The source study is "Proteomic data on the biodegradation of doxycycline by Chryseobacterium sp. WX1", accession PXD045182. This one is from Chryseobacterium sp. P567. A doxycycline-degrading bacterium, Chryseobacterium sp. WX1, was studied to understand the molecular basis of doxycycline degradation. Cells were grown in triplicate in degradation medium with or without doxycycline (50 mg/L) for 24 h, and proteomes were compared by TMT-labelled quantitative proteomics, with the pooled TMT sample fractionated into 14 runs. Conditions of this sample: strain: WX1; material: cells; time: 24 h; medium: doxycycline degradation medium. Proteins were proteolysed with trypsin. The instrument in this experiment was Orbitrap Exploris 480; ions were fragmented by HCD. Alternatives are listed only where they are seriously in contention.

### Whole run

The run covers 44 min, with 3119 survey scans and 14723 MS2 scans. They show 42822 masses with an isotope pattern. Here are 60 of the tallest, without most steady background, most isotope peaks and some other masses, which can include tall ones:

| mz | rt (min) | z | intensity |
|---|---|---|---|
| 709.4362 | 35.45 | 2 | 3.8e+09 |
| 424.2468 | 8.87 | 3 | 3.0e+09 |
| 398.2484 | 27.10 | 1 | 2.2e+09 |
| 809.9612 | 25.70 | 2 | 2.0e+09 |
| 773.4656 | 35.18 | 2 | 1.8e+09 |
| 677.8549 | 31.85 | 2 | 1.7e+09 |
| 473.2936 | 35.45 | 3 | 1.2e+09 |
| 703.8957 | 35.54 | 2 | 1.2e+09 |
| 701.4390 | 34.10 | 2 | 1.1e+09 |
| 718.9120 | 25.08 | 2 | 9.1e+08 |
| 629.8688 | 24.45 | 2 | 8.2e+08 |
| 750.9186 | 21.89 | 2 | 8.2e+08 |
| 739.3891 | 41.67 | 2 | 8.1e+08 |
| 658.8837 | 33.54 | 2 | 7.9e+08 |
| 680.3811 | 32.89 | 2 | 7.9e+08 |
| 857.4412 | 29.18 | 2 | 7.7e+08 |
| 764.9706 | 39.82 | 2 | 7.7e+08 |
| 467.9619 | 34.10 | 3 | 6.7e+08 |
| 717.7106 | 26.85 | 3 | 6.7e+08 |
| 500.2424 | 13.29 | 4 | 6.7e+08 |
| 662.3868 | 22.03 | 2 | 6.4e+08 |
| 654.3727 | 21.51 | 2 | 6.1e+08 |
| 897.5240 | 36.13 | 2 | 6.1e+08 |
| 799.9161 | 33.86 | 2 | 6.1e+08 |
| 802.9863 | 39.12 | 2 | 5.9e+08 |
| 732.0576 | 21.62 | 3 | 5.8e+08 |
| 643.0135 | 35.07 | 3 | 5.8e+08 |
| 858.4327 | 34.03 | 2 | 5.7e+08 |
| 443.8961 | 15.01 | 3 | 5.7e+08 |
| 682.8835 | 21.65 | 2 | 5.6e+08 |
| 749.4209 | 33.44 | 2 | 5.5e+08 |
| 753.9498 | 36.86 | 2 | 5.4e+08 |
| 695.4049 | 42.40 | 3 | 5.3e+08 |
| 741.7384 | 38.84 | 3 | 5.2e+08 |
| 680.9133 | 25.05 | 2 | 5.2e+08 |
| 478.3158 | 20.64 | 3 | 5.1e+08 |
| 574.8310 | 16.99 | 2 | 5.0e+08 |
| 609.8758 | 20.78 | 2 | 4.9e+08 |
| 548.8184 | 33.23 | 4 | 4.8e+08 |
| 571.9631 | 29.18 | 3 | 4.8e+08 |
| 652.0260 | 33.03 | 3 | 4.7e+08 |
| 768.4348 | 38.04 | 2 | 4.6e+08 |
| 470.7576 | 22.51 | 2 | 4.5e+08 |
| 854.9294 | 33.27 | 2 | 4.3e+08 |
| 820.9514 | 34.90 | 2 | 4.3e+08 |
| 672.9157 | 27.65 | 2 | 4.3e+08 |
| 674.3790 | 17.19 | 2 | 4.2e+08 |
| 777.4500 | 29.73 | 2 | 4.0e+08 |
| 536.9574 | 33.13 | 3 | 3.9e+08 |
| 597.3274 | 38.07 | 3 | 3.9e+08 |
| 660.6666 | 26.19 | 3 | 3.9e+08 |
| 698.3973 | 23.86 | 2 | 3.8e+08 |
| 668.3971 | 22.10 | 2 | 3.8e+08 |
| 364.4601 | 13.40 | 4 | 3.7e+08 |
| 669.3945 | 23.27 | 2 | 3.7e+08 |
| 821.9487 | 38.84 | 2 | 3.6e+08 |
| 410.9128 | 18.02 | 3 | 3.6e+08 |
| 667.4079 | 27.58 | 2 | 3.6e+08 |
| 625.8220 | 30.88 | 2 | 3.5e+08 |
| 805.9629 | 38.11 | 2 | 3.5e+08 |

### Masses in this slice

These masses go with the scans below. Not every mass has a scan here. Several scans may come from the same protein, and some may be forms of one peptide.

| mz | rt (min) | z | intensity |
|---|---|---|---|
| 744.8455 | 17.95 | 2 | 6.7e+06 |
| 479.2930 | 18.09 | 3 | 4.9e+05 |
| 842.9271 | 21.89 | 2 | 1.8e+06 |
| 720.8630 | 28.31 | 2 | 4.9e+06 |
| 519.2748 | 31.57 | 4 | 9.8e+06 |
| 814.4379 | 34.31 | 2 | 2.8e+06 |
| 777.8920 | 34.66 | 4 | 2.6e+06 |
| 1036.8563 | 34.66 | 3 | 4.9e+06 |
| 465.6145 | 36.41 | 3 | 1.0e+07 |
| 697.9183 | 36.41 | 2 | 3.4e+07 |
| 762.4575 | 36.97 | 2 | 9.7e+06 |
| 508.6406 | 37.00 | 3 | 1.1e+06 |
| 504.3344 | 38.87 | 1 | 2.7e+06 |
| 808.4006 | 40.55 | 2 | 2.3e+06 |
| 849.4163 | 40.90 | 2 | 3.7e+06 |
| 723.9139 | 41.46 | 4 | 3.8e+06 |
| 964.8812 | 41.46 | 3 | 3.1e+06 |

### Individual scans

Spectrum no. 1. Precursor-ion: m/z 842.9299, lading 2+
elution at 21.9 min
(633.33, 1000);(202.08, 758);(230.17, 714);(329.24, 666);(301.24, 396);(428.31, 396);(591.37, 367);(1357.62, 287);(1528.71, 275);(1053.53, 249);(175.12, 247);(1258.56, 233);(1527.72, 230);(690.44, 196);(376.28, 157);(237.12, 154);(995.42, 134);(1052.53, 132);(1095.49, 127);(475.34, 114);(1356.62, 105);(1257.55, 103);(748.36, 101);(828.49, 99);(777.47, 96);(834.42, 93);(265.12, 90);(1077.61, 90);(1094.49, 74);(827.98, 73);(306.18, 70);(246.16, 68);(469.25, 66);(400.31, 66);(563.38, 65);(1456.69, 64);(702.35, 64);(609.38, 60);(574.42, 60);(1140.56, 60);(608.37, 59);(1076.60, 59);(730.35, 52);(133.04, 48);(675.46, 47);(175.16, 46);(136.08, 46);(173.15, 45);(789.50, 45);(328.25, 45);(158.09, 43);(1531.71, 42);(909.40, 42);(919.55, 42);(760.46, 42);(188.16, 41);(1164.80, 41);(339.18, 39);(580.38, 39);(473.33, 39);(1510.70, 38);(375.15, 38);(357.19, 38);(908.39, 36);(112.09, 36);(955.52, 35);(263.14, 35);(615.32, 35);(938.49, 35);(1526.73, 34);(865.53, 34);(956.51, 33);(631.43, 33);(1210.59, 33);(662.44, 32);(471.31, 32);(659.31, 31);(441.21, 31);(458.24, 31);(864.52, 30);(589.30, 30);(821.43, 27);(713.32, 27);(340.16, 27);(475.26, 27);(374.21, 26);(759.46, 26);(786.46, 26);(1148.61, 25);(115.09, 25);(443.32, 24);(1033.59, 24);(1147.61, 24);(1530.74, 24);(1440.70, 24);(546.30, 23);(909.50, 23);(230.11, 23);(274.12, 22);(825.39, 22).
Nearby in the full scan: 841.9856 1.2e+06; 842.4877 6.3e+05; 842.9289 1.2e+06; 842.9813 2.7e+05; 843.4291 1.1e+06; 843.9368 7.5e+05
Interpreted peaks: {"175.12": "y1", "246.16": "y2", "374.21": "y3", "475.26": "y4", "546.30": "y5", "633.33": "y6", "748.36": "y7", "908.39": "y8", "995.42": "y9", "1094.49": "y10", "1257.55": "y11", "1356.62": "y12", "329.24": "b1", "428.31": "b2", "591.37": "b3", "690.44": "b4", "777.47": "b5", "1052.53": "b7", "1210.59": "b9", "158.09": "y1-NH3", "357.19": "y3-NH3", "458.24": "y4-NH3", "615.32": "y6-H2O", "730.35": "y7-H2O", "759.46": "b5-H2O", "301.24": "a1", "400.31": "a2", "563.38": "a3", "662.44": "a4", "834.42": "p-NH3^2", "230.11": "int TQ", "263.14": "int VY", "375.15": "int N(+0.98)SAT", "112.09": "immonium R-NH3", "133.04": "immonium C(cam)", "136.08": "immonium Y", "230.17": "intact tag"}
Hits:
#1 (+229.16)-VVYVSC(+57.02)N(+0.98)SATQAR (very high)
From: 23S rRNA (Uracil(1939)-C(5))-methyltransferase RlmD (rlmD, A0A411DI34, Chryseobacterium indologenes)

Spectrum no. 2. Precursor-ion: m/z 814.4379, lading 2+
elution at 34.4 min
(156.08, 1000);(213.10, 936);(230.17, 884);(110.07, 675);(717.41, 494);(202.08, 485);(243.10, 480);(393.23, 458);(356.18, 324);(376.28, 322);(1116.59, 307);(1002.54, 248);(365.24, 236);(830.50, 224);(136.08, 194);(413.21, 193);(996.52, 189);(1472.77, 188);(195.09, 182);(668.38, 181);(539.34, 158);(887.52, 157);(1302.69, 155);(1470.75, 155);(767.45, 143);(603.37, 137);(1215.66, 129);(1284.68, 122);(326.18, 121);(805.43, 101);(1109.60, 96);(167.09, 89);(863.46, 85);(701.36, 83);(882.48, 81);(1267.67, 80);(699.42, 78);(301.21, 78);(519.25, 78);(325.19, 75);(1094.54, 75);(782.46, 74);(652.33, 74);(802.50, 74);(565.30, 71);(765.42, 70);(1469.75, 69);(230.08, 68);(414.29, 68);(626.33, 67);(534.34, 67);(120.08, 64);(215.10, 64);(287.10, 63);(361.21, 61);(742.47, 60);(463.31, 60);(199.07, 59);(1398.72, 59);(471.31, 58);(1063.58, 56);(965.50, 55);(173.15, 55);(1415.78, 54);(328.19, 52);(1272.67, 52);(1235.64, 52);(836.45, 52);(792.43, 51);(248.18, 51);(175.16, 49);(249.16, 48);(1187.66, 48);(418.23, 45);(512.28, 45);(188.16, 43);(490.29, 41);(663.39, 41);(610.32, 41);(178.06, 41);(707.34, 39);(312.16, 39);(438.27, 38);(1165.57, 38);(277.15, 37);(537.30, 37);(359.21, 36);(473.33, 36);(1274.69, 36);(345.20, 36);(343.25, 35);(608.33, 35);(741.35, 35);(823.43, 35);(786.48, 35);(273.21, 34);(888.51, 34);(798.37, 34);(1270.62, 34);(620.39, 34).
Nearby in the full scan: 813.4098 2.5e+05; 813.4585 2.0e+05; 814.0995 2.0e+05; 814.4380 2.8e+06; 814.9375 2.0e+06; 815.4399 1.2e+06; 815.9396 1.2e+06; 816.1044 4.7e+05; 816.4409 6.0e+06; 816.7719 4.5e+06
Interpreted peaks: {"376.28": "y1", "463.31": "y2", "534.34": "y3", "663.39": "y4", "792.43": "y5", "863.46": "y6", "1063.58": "y8", "1267.67": "y10", "361.21": "b1", "418.23": "b2", "565.30": "b3", "652.33": "b4", "765.42": "b5", "836.45": "b6", "965.50": "b7", "1094.54": "b8", "1165.57": "b9", "537.30": "a3", "805.43": "p-H2O^2", "120.08": "immonium F", "230.17": "intact tag"}
Hits:
#1 (+229.16)-MGFSLAEEASK(+229.16) (high)
From: Coenzyme A biosynthesis bifunctional protein CoaBC (coaBC, A0A0N1KSH1, Chryseobacterium indologenes)

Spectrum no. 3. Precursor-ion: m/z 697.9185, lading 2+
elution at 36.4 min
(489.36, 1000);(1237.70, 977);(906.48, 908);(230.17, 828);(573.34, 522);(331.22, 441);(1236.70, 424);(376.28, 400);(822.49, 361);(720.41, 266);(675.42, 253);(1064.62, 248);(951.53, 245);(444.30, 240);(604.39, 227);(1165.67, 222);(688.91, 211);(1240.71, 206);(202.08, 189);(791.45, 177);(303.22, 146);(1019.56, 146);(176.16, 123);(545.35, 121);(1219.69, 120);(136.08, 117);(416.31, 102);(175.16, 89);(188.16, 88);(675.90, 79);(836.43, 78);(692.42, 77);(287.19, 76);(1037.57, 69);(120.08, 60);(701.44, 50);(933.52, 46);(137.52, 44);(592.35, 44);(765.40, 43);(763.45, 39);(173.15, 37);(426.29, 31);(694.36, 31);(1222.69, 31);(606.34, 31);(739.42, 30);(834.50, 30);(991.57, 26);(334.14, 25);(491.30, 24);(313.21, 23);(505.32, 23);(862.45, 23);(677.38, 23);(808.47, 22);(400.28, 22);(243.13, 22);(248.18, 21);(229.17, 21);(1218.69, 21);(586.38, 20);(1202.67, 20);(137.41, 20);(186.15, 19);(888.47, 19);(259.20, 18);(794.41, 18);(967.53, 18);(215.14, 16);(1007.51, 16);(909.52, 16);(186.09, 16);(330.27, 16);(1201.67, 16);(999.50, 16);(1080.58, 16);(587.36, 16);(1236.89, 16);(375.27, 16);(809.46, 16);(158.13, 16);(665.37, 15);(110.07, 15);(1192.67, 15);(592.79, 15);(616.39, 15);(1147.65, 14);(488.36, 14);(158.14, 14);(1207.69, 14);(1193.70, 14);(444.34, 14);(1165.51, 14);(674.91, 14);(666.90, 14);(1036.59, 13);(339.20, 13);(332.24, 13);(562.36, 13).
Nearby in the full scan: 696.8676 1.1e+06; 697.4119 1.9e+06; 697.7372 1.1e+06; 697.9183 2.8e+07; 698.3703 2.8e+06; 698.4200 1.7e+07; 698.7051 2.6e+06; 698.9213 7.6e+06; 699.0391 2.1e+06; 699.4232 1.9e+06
Interpreted peaks: {"376.28": "y1", "489.36": "y2", "604.39": "y3", "675.42": "y4", "822.49": "y5", "951.53": "y6", "1064.62": "y7", "331.22": "b1", "444.30": "b2", "573.34": "b3", "720.41": "b4", "791.45": "b5", "906.48": "b6", "1019.56": "b7", "586.38": "y3-H2O", "587.36": "y3-NH3", "933.52": "y6-H2O", "426.29": "b2-H2O", "888.47": "b6-H2O", "303.22": "a1", "416.31": "a2", "545.35": "a3", "692.42": "a4", "763.45": "a5", "991.57": "a7", "688.91": "p-H2O^2", "215.14": "int LE-CO", "243.13": "int LE", "334.14": "int FAD", "120.08": "immonium F", "230.17": "intact tag"}
Hits:
#1 (+229.16)-TLEFADLK(+229.16) (very high)
From: 23S rRNA (Uracil(1939)-C(5))-methyltransferase RlmD (rlmD, A0A411DI34, Chryseobacterium indologenes)

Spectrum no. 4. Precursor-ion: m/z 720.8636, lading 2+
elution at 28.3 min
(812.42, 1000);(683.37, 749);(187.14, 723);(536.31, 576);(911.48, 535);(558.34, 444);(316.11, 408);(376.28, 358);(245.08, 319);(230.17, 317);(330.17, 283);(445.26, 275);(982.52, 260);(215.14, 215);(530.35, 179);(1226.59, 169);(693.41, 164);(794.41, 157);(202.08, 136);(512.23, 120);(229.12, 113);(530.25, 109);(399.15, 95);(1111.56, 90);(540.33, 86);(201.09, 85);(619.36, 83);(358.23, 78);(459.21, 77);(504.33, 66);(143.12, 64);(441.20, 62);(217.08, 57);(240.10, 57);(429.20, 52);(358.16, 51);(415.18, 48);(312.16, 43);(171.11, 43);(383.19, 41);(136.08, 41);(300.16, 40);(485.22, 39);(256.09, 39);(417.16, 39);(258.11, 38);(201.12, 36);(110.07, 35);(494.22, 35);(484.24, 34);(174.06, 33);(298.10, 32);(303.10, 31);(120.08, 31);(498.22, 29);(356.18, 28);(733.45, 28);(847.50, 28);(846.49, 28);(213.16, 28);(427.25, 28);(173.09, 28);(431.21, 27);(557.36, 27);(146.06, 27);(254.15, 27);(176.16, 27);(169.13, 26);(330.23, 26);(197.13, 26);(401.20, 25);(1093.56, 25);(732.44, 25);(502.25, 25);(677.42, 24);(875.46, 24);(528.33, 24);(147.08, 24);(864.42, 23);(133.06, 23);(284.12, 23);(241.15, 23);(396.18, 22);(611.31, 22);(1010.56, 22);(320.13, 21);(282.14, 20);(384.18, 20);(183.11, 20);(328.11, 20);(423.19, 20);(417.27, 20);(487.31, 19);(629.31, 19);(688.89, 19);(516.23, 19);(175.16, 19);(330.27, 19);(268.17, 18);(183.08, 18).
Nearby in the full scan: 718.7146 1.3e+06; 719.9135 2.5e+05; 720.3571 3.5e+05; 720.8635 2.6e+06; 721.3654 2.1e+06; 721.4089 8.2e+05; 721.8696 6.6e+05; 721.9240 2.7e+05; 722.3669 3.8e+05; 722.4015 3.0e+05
Interpreted peaks: {"376.28": "y1", "536.31": "y2", "683.37": "y3", "812.42": "y4", "911.48": "y5", "982.52": "y6", "1111.56": "y7", "1226.59": "y8", "215.14": "b2", "330.17": "b3", "459.21": "b4", "530.25": "b5", "629.31": "b6", "794.41": "y4-H2O", "1093.56": "y7-H2O", "197.13": "b2-H2O", "312.16": "b3-H2O", "441.20": "b4-H2O", "512.23": "b5-H2O", "611.31": "b6-H2O", "187.14": "a2", "431.21": "a4", "502.25": "a5", "143.12": "int AV-CO", "171.11": "int AV", "173.09": "int EA-CO", "183.08": "int EA-H2O", "201.09": "int EA", "201.12": "int LD-CO", "217.08": "int DE-CO", "229.12": "int LD", "245.08": "int DE", "282.14": "int EAV-H2O", "298.10": "int DEA-H2O", "300.16": "int EAV", "316.11": "int DEA", "358.16": "int LDE", "415.18": "int DEAV", "429.20": "int LDEA", "120.08": "immonium F", "230.17": "intact tag"}
Hits:
#1 TLDEAVEFC(+57.02)K(+229.16) (very high)
From: Hydrolase (EU348_21480, A0A411DTB7, Chryseobacterium indologenes)

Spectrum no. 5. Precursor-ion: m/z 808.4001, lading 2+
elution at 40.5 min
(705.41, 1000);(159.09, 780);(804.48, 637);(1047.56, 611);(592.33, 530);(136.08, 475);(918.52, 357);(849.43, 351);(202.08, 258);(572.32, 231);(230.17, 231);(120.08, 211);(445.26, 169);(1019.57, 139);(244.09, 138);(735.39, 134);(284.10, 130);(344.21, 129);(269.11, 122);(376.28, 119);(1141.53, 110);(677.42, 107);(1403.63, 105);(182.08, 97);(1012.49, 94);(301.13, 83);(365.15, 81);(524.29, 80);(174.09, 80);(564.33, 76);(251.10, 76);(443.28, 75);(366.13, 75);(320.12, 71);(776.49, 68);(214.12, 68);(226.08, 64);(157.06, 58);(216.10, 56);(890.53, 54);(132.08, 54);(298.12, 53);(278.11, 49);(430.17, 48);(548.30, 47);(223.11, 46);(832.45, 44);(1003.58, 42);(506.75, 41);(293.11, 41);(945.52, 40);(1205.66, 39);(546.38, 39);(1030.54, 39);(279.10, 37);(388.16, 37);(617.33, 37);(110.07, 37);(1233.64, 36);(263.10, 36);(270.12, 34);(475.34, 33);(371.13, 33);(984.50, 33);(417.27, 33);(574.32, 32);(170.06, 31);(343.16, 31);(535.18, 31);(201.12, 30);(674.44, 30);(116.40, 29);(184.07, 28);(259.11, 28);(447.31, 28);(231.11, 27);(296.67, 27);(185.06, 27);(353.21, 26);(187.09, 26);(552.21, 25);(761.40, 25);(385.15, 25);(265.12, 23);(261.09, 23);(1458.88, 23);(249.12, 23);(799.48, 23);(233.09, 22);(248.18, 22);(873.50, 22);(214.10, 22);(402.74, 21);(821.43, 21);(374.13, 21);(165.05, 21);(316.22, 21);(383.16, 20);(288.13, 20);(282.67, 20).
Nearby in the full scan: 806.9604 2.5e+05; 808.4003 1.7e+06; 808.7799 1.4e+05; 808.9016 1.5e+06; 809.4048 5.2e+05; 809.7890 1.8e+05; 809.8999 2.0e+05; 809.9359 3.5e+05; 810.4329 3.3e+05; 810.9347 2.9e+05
Interpreted peaks: {"182.08": "y1", "269.11": "y2", "383.16": "y3", "344.21": "b1", "445.26": "b2", "592.33": "b3", "705.41": "b4", "804.48": "b5", "918.52": "b6", "1047.56": "b7", "1233.64": "b8", "251.10": "y2-H2O", "365.15": "y3-H2O", "366.13": "y3-NH3", "552.21": "y4-NH3", "574.32": "b3-H2O", "1030.54": "b7-NH3", "316.22": "a1", "417.27": "a2", "564.33": "a3", "677.42": "a4", "776.49": "a5", "890.53": "a6", "1019.57": "a7", "1205.66": "a8", "214.12": "int VN", "216.10": "int NE-CO", "226.08": "int NE-H2O", "231.11": "int TF-H2O", "244.09": "int NE", "249.12": "int TF", "301.13": "int WN", "343.16": "int VNE", "388.16": "int WNS", "430.17": "int NEW", "120.08": "immonium F", "136.08": "immonium Y", "159.09": "immonium W", "230.17": "intact tag"}
Hits:
#1 (+229.16)-NTFLVNEWNSY (very high)
From: Uncharacterized protein (EU348_17630, A0A411DRA6, Chryseobacterium indologenes)

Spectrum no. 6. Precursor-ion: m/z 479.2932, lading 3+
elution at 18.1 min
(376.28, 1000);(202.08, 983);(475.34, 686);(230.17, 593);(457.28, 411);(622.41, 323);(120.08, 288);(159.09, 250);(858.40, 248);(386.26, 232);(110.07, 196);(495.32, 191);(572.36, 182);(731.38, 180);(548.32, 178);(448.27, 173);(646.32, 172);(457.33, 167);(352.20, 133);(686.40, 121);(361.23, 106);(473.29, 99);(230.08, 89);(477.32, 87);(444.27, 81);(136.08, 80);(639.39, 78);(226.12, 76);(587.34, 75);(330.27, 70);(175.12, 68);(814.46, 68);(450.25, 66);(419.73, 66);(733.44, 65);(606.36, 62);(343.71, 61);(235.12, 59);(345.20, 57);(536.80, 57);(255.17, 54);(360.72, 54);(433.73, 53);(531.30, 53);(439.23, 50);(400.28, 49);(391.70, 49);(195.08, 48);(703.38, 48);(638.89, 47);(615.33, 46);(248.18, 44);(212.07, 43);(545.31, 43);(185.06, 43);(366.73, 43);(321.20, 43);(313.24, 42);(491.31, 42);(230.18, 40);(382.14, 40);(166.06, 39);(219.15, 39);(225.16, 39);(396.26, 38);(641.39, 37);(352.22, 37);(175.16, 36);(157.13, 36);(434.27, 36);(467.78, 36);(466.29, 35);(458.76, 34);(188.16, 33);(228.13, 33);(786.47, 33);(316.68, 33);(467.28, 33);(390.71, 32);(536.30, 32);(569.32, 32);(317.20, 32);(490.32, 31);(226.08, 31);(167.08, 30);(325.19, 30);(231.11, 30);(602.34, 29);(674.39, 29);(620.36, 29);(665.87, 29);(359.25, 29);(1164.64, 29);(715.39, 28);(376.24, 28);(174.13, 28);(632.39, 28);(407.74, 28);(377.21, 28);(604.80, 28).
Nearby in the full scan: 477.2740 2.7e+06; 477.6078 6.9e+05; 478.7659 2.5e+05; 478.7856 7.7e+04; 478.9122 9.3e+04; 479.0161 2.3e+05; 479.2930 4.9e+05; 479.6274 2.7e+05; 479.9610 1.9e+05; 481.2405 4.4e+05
Interpreted peaks: {"376.28": "y1", "475.34": "y2", "622.41": "y3", "457.33": "b2", "572.36": "b3", "686.40": "b4", "343.71": "b4^2", "814.46": "b5", "407.74": "b5^2", "359.25": "y1-NH3", "733.44": "y4-NH3", "786.47": "a5", "473.29": "p-H2O^3", "587.34": "int K(+229.16)DN", "715.39": "int K(+229.16)DNQ", "120.08": "immonium F", "230.17": "intact tag"}
Hits:
#1 VK(+229.16)DNQFVK(+229.16) (very high)
From: HlyD family secretion protein (EU348_03475, A0A411DIT9, Chryseobacterium indologenes)

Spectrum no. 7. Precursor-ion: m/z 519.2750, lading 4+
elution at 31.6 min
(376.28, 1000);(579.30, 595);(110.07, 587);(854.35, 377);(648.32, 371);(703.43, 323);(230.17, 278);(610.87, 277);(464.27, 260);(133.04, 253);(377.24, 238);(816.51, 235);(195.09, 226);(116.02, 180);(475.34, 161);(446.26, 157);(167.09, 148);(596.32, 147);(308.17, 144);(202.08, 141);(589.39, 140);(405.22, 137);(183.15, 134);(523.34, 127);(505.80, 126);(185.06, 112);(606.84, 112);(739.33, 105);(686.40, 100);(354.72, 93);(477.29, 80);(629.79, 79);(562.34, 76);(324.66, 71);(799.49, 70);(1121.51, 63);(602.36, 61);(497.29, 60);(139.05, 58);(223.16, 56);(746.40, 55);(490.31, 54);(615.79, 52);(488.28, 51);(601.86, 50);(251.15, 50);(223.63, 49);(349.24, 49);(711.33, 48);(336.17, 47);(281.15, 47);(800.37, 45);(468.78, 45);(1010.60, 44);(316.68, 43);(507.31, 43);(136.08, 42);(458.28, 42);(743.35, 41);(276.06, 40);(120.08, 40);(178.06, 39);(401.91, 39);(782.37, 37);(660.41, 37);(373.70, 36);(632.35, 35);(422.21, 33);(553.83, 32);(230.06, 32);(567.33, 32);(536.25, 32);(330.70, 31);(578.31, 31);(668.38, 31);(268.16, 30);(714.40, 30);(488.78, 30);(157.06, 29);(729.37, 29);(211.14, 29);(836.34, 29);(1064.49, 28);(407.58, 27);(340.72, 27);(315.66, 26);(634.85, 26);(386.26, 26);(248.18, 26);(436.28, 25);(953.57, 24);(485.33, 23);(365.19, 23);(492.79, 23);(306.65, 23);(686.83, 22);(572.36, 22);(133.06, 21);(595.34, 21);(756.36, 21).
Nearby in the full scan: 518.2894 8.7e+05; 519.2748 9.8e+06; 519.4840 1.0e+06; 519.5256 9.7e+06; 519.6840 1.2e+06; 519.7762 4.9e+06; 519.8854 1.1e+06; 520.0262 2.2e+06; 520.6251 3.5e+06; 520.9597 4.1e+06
Interpreted peaks: {"376.28": "y1", "475.34": "y2", "589.39": "y3", "703.43": "y4", "816.51": "y5", "953.57": "y6", "477.29": "y6^2", "1010.60": "y7", "505.80": "y7^2", "562.34": "y8^2", "610.87": "y9^2", "407.58": "y9^3", "668.38": "y10^2", "377.24": "b1", "464.27": "b2", "579.30": "b3", "739.33": "b4", "854.35": "b5", "1064.49": "b7", "1121.51": "b8", "629.79": "b9^2", "743.35": "b11^2", "800.37": "b12^2", "572.36": "y3-NH3", "686.40": "y4-NH3", "799.49": "y5-NH3", "468.78": "y6-NH3^2", "497.29": "y7-NH3^2", "553.83": "y8-NH3^2", "602.36": "y9-NH3^2", "446.26": "b2-H2O", "836.34": "b5-H2O", "349.24": "a1", "436.28": "a2", "711.33": "a4", "167.09": "int GH-CO", "183.15": "int PI-CO", "195.09": "int GH", "211.14": "int PI", "223.16": "int HL-CO", "251.15": "int HL", "268.16": "int PIG", "276.06": "int DC(+57.02)", "308.17": "int IGH", "405.22": "int PIGH", "422.21": "int GHLN", "632.35": "int PIGHLN", "110.07": "immonium H", "120.08": "immonium F", "133.04": "immonium C(cam)", "230.17": "intact tag"}
Hits:
#1 (+229.16)-FSDC(+57.02)DPIGHLNNVK(+229.16) (very high)
From: Acyl-CoA thioesterase (EG352_13215, A0AAD0YWD9, Chryseobacterium indologenes)

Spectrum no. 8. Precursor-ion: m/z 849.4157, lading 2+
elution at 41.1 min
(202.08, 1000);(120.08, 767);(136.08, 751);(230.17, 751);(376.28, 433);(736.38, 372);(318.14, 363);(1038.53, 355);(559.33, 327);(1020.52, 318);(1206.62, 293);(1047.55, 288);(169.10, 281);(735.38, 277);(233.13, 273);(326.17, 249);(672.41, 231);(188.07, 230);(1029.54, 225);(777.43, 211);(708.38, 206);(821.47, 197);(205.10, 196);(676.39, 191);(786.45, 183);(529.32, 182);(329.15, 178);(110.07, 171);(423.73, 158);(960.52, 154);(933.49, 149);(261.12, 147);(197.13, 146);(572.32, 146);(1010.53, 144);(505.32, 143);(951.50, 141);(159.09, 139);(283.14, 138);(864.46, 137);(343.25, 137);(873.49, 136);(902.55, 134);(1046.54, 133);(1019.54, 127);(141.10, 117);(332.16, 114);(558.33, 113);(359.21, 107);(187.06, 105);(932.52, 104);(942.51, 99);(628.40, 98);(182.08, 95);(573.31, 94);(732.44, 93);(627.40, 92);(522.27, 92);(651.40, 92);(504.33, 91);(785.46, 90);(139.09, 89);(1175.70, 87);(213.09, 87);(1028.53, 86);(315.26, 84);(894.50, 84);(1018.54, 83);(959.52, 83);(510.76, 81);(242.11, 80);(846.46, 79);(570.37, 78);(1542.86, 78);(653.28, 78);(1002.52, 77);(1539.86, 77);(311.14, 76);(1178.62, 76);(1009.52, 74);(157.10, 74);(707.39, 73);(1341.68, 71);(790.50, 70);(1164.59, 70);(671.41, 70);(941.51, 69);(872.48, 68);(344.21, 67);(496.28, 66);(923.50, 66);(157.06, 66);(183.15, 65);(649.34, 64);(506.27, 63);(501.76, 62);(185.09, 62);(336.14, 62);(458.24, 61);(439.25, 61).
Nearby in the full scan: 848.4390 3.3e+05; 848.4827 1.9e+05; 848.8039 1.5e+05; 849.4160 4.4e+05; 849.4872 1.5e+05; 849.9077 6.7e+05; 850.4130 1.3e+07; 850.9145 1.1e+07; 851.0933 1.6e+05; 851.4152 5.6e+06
Interpreted peaks: {"182.08": "y1", "329.15": "y2", "529.32": "b3", "676.39": "b4", "777.43": "b5", "864.46": "b6", "951.50": "b7", "1038.53": "b8", "1206.62": "b10", "311.14": "y2-H2O", "846.46": "b6-H2O", "933.49": "b7-H2O", "1020.52": "b8-H2O", "923.50": "a7", "1010.53": "a8", "1178.62": "a10", "332.16": "int PAY", "120.08": "immonium F", "136.08": "immonium Y", "230.17": "intact tag"}
Hits:
#1 (+229.16)-GIEFTSSSPAYFY (very high)
From: SIMPL domain-containing protein (EU348_19810, A0A411DSE7, Chryseobacterium indologenes)

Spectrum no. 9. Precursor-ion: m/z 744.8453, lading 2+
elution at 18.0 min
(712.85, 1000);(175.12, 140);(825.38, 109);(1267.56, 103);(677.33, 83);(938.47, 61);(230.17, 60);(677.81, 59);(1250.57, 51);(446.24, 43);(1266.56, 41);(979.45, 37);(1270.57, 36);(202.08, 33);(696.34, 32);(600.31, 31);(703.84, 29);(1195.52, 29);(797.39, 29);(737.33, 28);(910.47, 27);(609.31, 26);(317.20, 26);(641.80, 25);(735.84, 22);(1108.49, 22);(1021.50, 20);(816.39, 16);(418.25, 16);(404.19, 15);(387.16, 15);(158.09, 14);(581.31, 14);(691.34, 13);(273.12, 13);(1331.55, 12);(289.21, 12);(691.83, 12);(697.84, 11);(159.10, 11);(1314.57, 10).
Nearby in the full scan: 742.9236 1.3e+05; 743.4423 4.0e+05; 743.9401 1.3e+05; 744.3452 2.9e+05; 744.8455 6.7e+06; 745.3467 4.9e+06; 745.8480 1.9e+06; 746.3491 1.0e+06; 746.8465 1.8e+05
Interpreted peaks: -
Hits: no confident match

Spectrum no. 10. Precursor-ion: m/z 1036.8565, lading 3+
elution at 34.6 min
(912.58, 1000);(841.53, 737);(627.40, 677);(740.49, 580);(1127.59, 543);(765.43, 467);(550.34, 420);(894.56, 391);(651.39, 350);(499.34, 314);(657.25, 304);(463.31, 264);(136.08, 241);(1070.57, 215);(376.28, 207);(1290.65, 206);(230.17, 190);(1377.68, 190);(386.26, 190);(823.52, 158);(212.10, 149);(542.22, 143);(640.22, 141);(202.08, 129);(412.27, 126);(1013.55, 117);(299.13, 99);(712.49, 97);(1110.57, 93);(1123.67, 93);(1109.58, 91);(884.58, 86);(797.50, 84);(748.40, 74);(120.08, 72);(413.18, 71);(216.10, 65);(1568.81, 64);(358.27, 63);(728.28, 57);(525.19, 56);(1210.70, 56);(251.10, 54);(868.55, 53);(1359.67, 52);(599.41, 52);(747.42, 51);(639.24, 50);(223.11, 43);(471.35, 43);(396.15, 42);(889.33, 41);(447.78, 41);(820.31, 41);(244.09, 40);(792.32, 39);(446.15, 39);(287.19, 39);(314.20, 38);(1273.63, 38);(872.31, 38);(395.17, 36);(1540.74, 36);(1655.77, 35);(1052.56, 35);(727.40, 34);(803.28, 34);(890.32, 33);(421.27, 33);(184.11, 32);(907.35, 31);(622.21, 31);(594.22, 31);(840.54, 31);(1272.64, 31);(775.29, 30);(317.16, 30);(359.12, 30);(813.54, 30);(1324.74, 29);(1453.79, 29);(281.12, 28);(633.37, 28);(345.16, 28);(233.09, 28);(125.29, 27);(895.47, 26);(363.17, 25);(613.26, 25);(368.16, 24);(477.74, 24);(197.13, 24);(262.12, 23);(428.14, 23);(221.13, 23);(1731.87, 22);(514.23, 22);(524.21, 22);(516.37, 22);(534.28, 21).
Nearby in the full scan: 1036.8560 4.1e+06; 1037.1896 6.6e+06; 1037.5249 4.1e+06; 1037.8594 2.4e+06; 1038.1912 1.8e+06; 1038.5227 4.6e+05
Interpreted peaks: {"376.28": "y1", "463.31": "y2", "550.34": "y3", "651.39": "y4", "765.43": "y5", "1013.55": "y7", "1070.57": "y8", "1127.59": "y9", "1290.65": "y10", "1377.68": "y11", "1540.74": "y12", "1655.77": "y13", "287.19": "b1", "386.26": "b2", "499.34": "b3", "627.40": "b4", "740.49": "b5", "841.53": "b6", "912.58": "b7", "1123.67": "b9", "1210.70": "b10", "1324.74": "b11", "1453.79": "b12", "1568.81": "b13", "1731.87": "b14", "633.37": "y4-H2O", "747.42": "y5-H2O", "748.40": "y5-NH3", "895.47": "y6-NH3", "1052.56": "y8-H2O", "1109.58": "y9-H2O", "1110.57": "y9-NH3", "1272.64": "y10-H2O", "1273.63": "y10-NH3", "1359.67": "y11-H2O", "823.52": "b6-H2O", "894.56": "b7-H2O", "358.27": "a2", "471.35": "a3", "599.41": "a4", "712.49": "a5", "813.54": "a6", "884.58": "a7", "184.11": "int PN-CO", "212.10": "int PN", "216.10": "int NT", "223.11": "int YS-CO", "233.09": "int YS-H2O", "244.09": "int NE", "251.10": "int YS", "262.12": "int FN", "281.12": "int PNS-H2O", "299.13": "int PNS", "345.16": "int TFN-H2O", "359.12": "int NED", "363.17": "int TFN", "413.18": "int PNSN", "446.15": "int SNED", "542.22": "int PNSNE", "657.25": "int PNSNED", "120.08": "immonium F", "136.08": "immonium Y", "230.17": "intact tag"}
Hits:
#1 (+229.16)-GVIQITAPNSNEDYSYGGTFNTSSK(+229.16) (very high)
From: SIMPL domain-containing protein (EU348_19810, A0A411DSE7, Chryseobacterium indologenes)

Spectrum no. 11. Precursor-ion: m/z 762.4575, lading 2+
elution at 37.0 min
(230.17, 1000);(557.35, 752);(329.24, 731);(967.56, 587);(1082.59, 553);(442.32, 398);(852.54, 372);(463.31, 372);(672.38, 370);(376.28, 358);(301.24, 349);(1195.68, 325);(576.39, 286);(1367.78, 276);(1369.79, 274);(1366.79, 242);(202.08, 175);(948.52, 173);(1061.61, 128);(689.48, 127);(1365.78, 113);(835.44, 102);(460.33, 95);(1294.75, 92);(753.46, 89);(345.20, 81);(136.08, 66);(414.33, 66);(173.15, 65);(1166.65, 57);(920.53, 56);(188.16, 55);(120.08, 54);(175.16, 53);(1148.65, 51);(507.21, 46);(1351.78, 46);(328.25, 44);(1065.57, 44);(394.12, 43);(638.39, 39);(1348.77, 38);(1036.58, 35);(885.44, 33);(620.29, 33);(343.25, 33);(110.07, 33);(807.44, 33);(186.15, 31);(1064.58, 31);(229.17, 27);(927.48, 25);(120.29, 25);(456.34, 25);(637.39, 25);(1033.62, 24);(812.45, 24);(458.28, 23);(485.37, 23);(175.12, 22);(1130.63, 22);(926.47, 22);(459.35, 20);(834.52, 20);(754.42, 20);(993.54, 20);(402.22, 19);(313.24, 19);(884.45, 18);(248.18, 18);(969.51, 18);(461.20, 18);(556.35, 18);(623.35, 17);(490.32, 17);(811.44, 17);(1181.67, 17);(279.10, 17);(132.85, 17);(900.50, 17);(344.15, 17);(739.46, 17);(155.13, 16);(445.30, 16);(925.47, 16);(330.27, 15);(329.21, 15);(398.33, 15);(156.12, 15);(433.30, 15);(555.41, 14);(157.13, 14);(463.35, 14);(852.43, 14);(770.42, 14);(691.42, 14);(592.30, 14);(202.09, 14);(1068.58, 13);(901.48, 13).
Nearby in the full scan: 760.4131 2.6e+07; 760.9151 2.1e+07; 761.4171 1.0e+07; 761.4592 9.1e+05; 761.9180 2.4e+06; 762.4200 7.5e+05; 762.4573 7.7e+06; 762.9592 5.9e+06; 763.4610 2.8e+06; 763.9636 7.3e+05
Interpreted peaks: {"376.28": "y1", "463.31": "y2", "576.39": "y3", "689.48": "y4", "852.54": "y5", "967.56": "y6", "1082.59": "y7", "1195.68": "y8", "329.24": "b1", "442.32": "b2", "557.35": "b3", "672.38": "b4", "835.44": "b5", "948.52": "b6", "1061.61": "b7", "1148.65": "b8", "445.30": "y2-H2O", "834.52": "y5-H2O", "1064.58": "y7-H2O", "1065.57": "y7-NH3", "1130.63": "b8-H2O", "301.24": "a1", "414.33": "a2", "807.44": "a5", "920.53": "a6", "1033.62": "a7", "753.46": "p-H2O^2", "279.10": "int DY", "344.15": "int IN(+0.98)D", "394.12": "int N(+0.98)DY", "507.21": "int IN(+0.98)DY", "136.08": "immonium Y", "230.17": "intact tag"}
Hits:
#1 (+229.16)-VIN(+0.98)DYLLSK(+229.16) (very high)
From: SIMPL domain-containing protein (EU348_19810, A0A411DSE7, Chryseobacterium indologenes)

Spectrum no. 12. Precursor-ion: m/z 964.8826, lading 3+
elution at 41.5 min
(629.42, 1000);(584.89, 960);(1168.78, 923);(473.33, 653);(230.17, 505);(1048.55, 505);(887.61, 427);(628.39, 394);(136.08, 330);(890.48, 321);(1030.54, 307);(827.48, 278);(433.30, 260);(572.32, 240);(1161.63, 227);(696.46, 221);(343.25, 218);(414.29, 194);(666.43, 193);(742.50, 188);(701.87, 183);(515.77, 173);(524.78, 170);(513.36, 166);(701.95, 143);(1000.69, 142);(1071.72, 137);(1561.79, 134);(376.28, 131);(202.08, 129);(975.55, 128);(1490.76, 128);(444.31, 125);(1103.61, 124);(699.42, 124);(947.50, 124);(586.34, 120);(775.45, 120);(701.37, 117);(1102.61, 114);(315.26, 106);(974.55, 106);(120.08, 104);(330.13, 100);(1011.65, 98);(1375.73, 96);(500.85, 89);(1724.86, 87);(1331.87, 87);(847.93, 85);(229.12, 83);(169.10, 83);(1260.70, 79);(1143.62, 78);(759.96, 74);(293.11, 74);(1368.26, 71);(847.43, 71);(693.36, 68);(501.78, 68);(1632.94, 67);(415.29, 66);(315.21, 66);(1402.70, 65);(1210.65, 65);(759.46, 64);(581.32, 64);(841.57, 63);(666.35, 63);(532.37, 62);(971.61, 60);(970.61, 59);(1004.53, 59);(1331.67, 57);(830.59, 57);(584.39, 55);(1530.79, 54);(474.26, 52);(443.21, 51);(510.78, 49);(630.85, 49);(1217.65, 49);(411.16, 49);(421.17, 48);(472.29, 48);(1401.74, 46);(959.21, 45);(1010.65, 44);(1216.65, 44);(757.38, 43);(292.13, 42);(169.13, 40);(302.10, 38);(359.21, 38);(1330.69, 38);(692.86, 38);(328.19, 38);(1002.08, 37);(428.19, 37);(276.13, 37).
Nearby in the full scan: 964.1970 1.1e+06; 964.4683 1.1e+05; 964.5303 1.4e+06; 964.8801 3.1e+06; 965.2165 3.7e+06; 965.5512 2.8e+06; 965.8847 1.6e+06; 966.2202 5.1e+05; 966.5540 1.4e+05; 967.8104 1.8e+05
Interpreted peaks: {"376.28": "y1", "473.33": "y2", "830.59": "y3", "887.61": "y4", "444.31": "y4^2", "1000.69": "y5", "500.85": "y5^2", "1071.72": "y6", "1168.78": "y7", "584.89": "y7^2", "666.43": "y8^2", "701.95": "y9^2", "759.46": "y10^2", "1632.94": "y11", "1002.08": "y15^2", "343.25": "b1", "414.29": "b2", "513.36": "b3", "628.39": "b4", "775.45": "b5", "890.48": "b6", "947.50": "b7", "1048.55": "b8", "1161.63": "b9", "1260.70": "b10", "1375.73": "b11", "1490.76": "b12", "1561.79": "b13", "1724.86": "b14", "1210.65": "b19^2", "1030.54": "b8-H2O", "1143.62": "b9-H2O", "315.26": "a1", "959.21": "p-NH3^3", "169.10": "int PA", "302.10": "int DDA", "328.19": "int IVD", "330.13": "int VDD", "415.29": "int GK(+229.16)", "421.17": "int FDGT", "443.21": "int IVDD", "696.46": "int PAIGK(+229.16)", "120.08": "immonium F", "136.08": "immonium Y", "230.17": "intact tag", "759.96": "y10^2 iso1"}
Hits:
#1 (+229.16)-IAVDFDGTIVDDAYPAIGK(+229.16)PK(+229.16) (very high)
From: Hydrolase (EU348_21480, A0A411DTB7, Chryseobacterium indologenes)

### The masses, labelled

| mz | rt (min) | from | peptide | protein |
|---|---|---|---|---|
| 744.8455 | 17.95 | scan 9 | unknown | - |
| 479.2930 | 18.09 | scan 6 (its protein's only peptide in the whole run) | VK(+229.16)DNQFVK(+229.16) | HlyD family secretion protein (A0A411DIT9) (rests on one peptide) |
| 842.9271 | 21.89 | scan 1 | (+229.16)-VVYVSC(+57.02)N(+0.98)SATQAR | rlmD |
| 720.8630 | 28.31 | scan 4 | TLDEAVEFC(+57.02)K(+229.16) | Hydrolase (A0A411DTB7) |
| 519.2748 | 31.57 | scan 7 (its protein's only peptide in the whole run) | (+229.16)-FSDC(+57.02)DPIGHLNNVK(+229.16) | Acyl-CoA thioesterase (A0AAD0YWD9) (rests on one peptide) |
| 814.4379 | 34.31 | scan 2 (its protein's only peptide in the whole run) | (+229.16)-MGFSLAEEASK(+229.16) | coaBC (rests on one peptide) |
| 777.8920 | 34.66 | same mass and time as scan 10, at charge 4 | (+229.16)-GVIQITAPNSNEDYSYGGTFNTSSK(+229.16) | SIMPL domain-containing protein (A0A411DSE7) |
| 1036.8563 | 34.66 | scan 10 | (+229.16)-GVIQITAPNSNEDYSYGGTFNTSSK(+229.16) | SIMPL domain-containing protein (A0A411DSE7) |
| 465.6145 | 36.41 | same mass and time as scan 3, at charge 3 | (+229.16)-TLEFADLK(+229.16) | rlmD |
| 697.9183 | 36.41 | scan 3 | (+229.16)-TLEFADLK(+229.16) | rlmD |
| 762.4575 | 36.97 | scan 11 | (+229.16)-VIN(+0.98)DYLLSK(+229.16) | SIMPL domain-containing protein (A0A411DSE7) |
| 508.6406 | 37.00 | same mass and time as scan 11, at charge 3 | (+229.16)-VIN(+0.98)DYLLSK(+229.16) | SIMPL domain-containing protein (A0A411DSE7) |
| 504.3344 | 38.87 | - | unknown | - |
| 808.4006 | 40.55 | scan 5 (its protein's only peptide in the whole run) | (+229.16)-NTFLVNEWNSY | Uncharacterized protein (A0A411DRA6) (rests on one peptide) |
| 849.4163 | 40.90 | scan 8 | (+229.16)-GIEFTSSSPAYFY | SIMPL domain-containing protein (A0A411DSE7) |
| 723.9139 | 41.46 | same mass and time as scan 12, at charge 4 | (+229.16)-IAVDFDGTIVDDAYPAIGK(+229.16)PK(+229.16) | Hydrolase (A0A411DTB7) |
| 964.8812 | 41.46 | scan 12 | (+229.16)-IAVDFDGTIVDDAYPAIGK(+229.16)PK(+229.16) | Hydrolase (A0A411DTB7) |

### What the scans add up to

- Scans 1 and 3: 2 peptides of 23S rRNA (Uracil(1939)-C(5))-methyltransferase RlmD (rlmD, A0A411DI34, Chryseobacterium indologenes). These scans cover residues 315-322 and 423-435 of its 470 residues.
- Scans 4 and 12: 2 peptides of Hydrolase (EU348_21480, A0A411DTB7, Chryseobacterium indologenes). These scans cover residues 7-27 and 54-63 of its 143 residues.
- Scans 8, 10 and 11: 3 peptides of SIMPL domain-containing protein (EU348_19810, A0A411DSE7, Chryseobacterium indologenes). These scans cover residues 77-85, 151-163 and 205-229 of its 244 residues.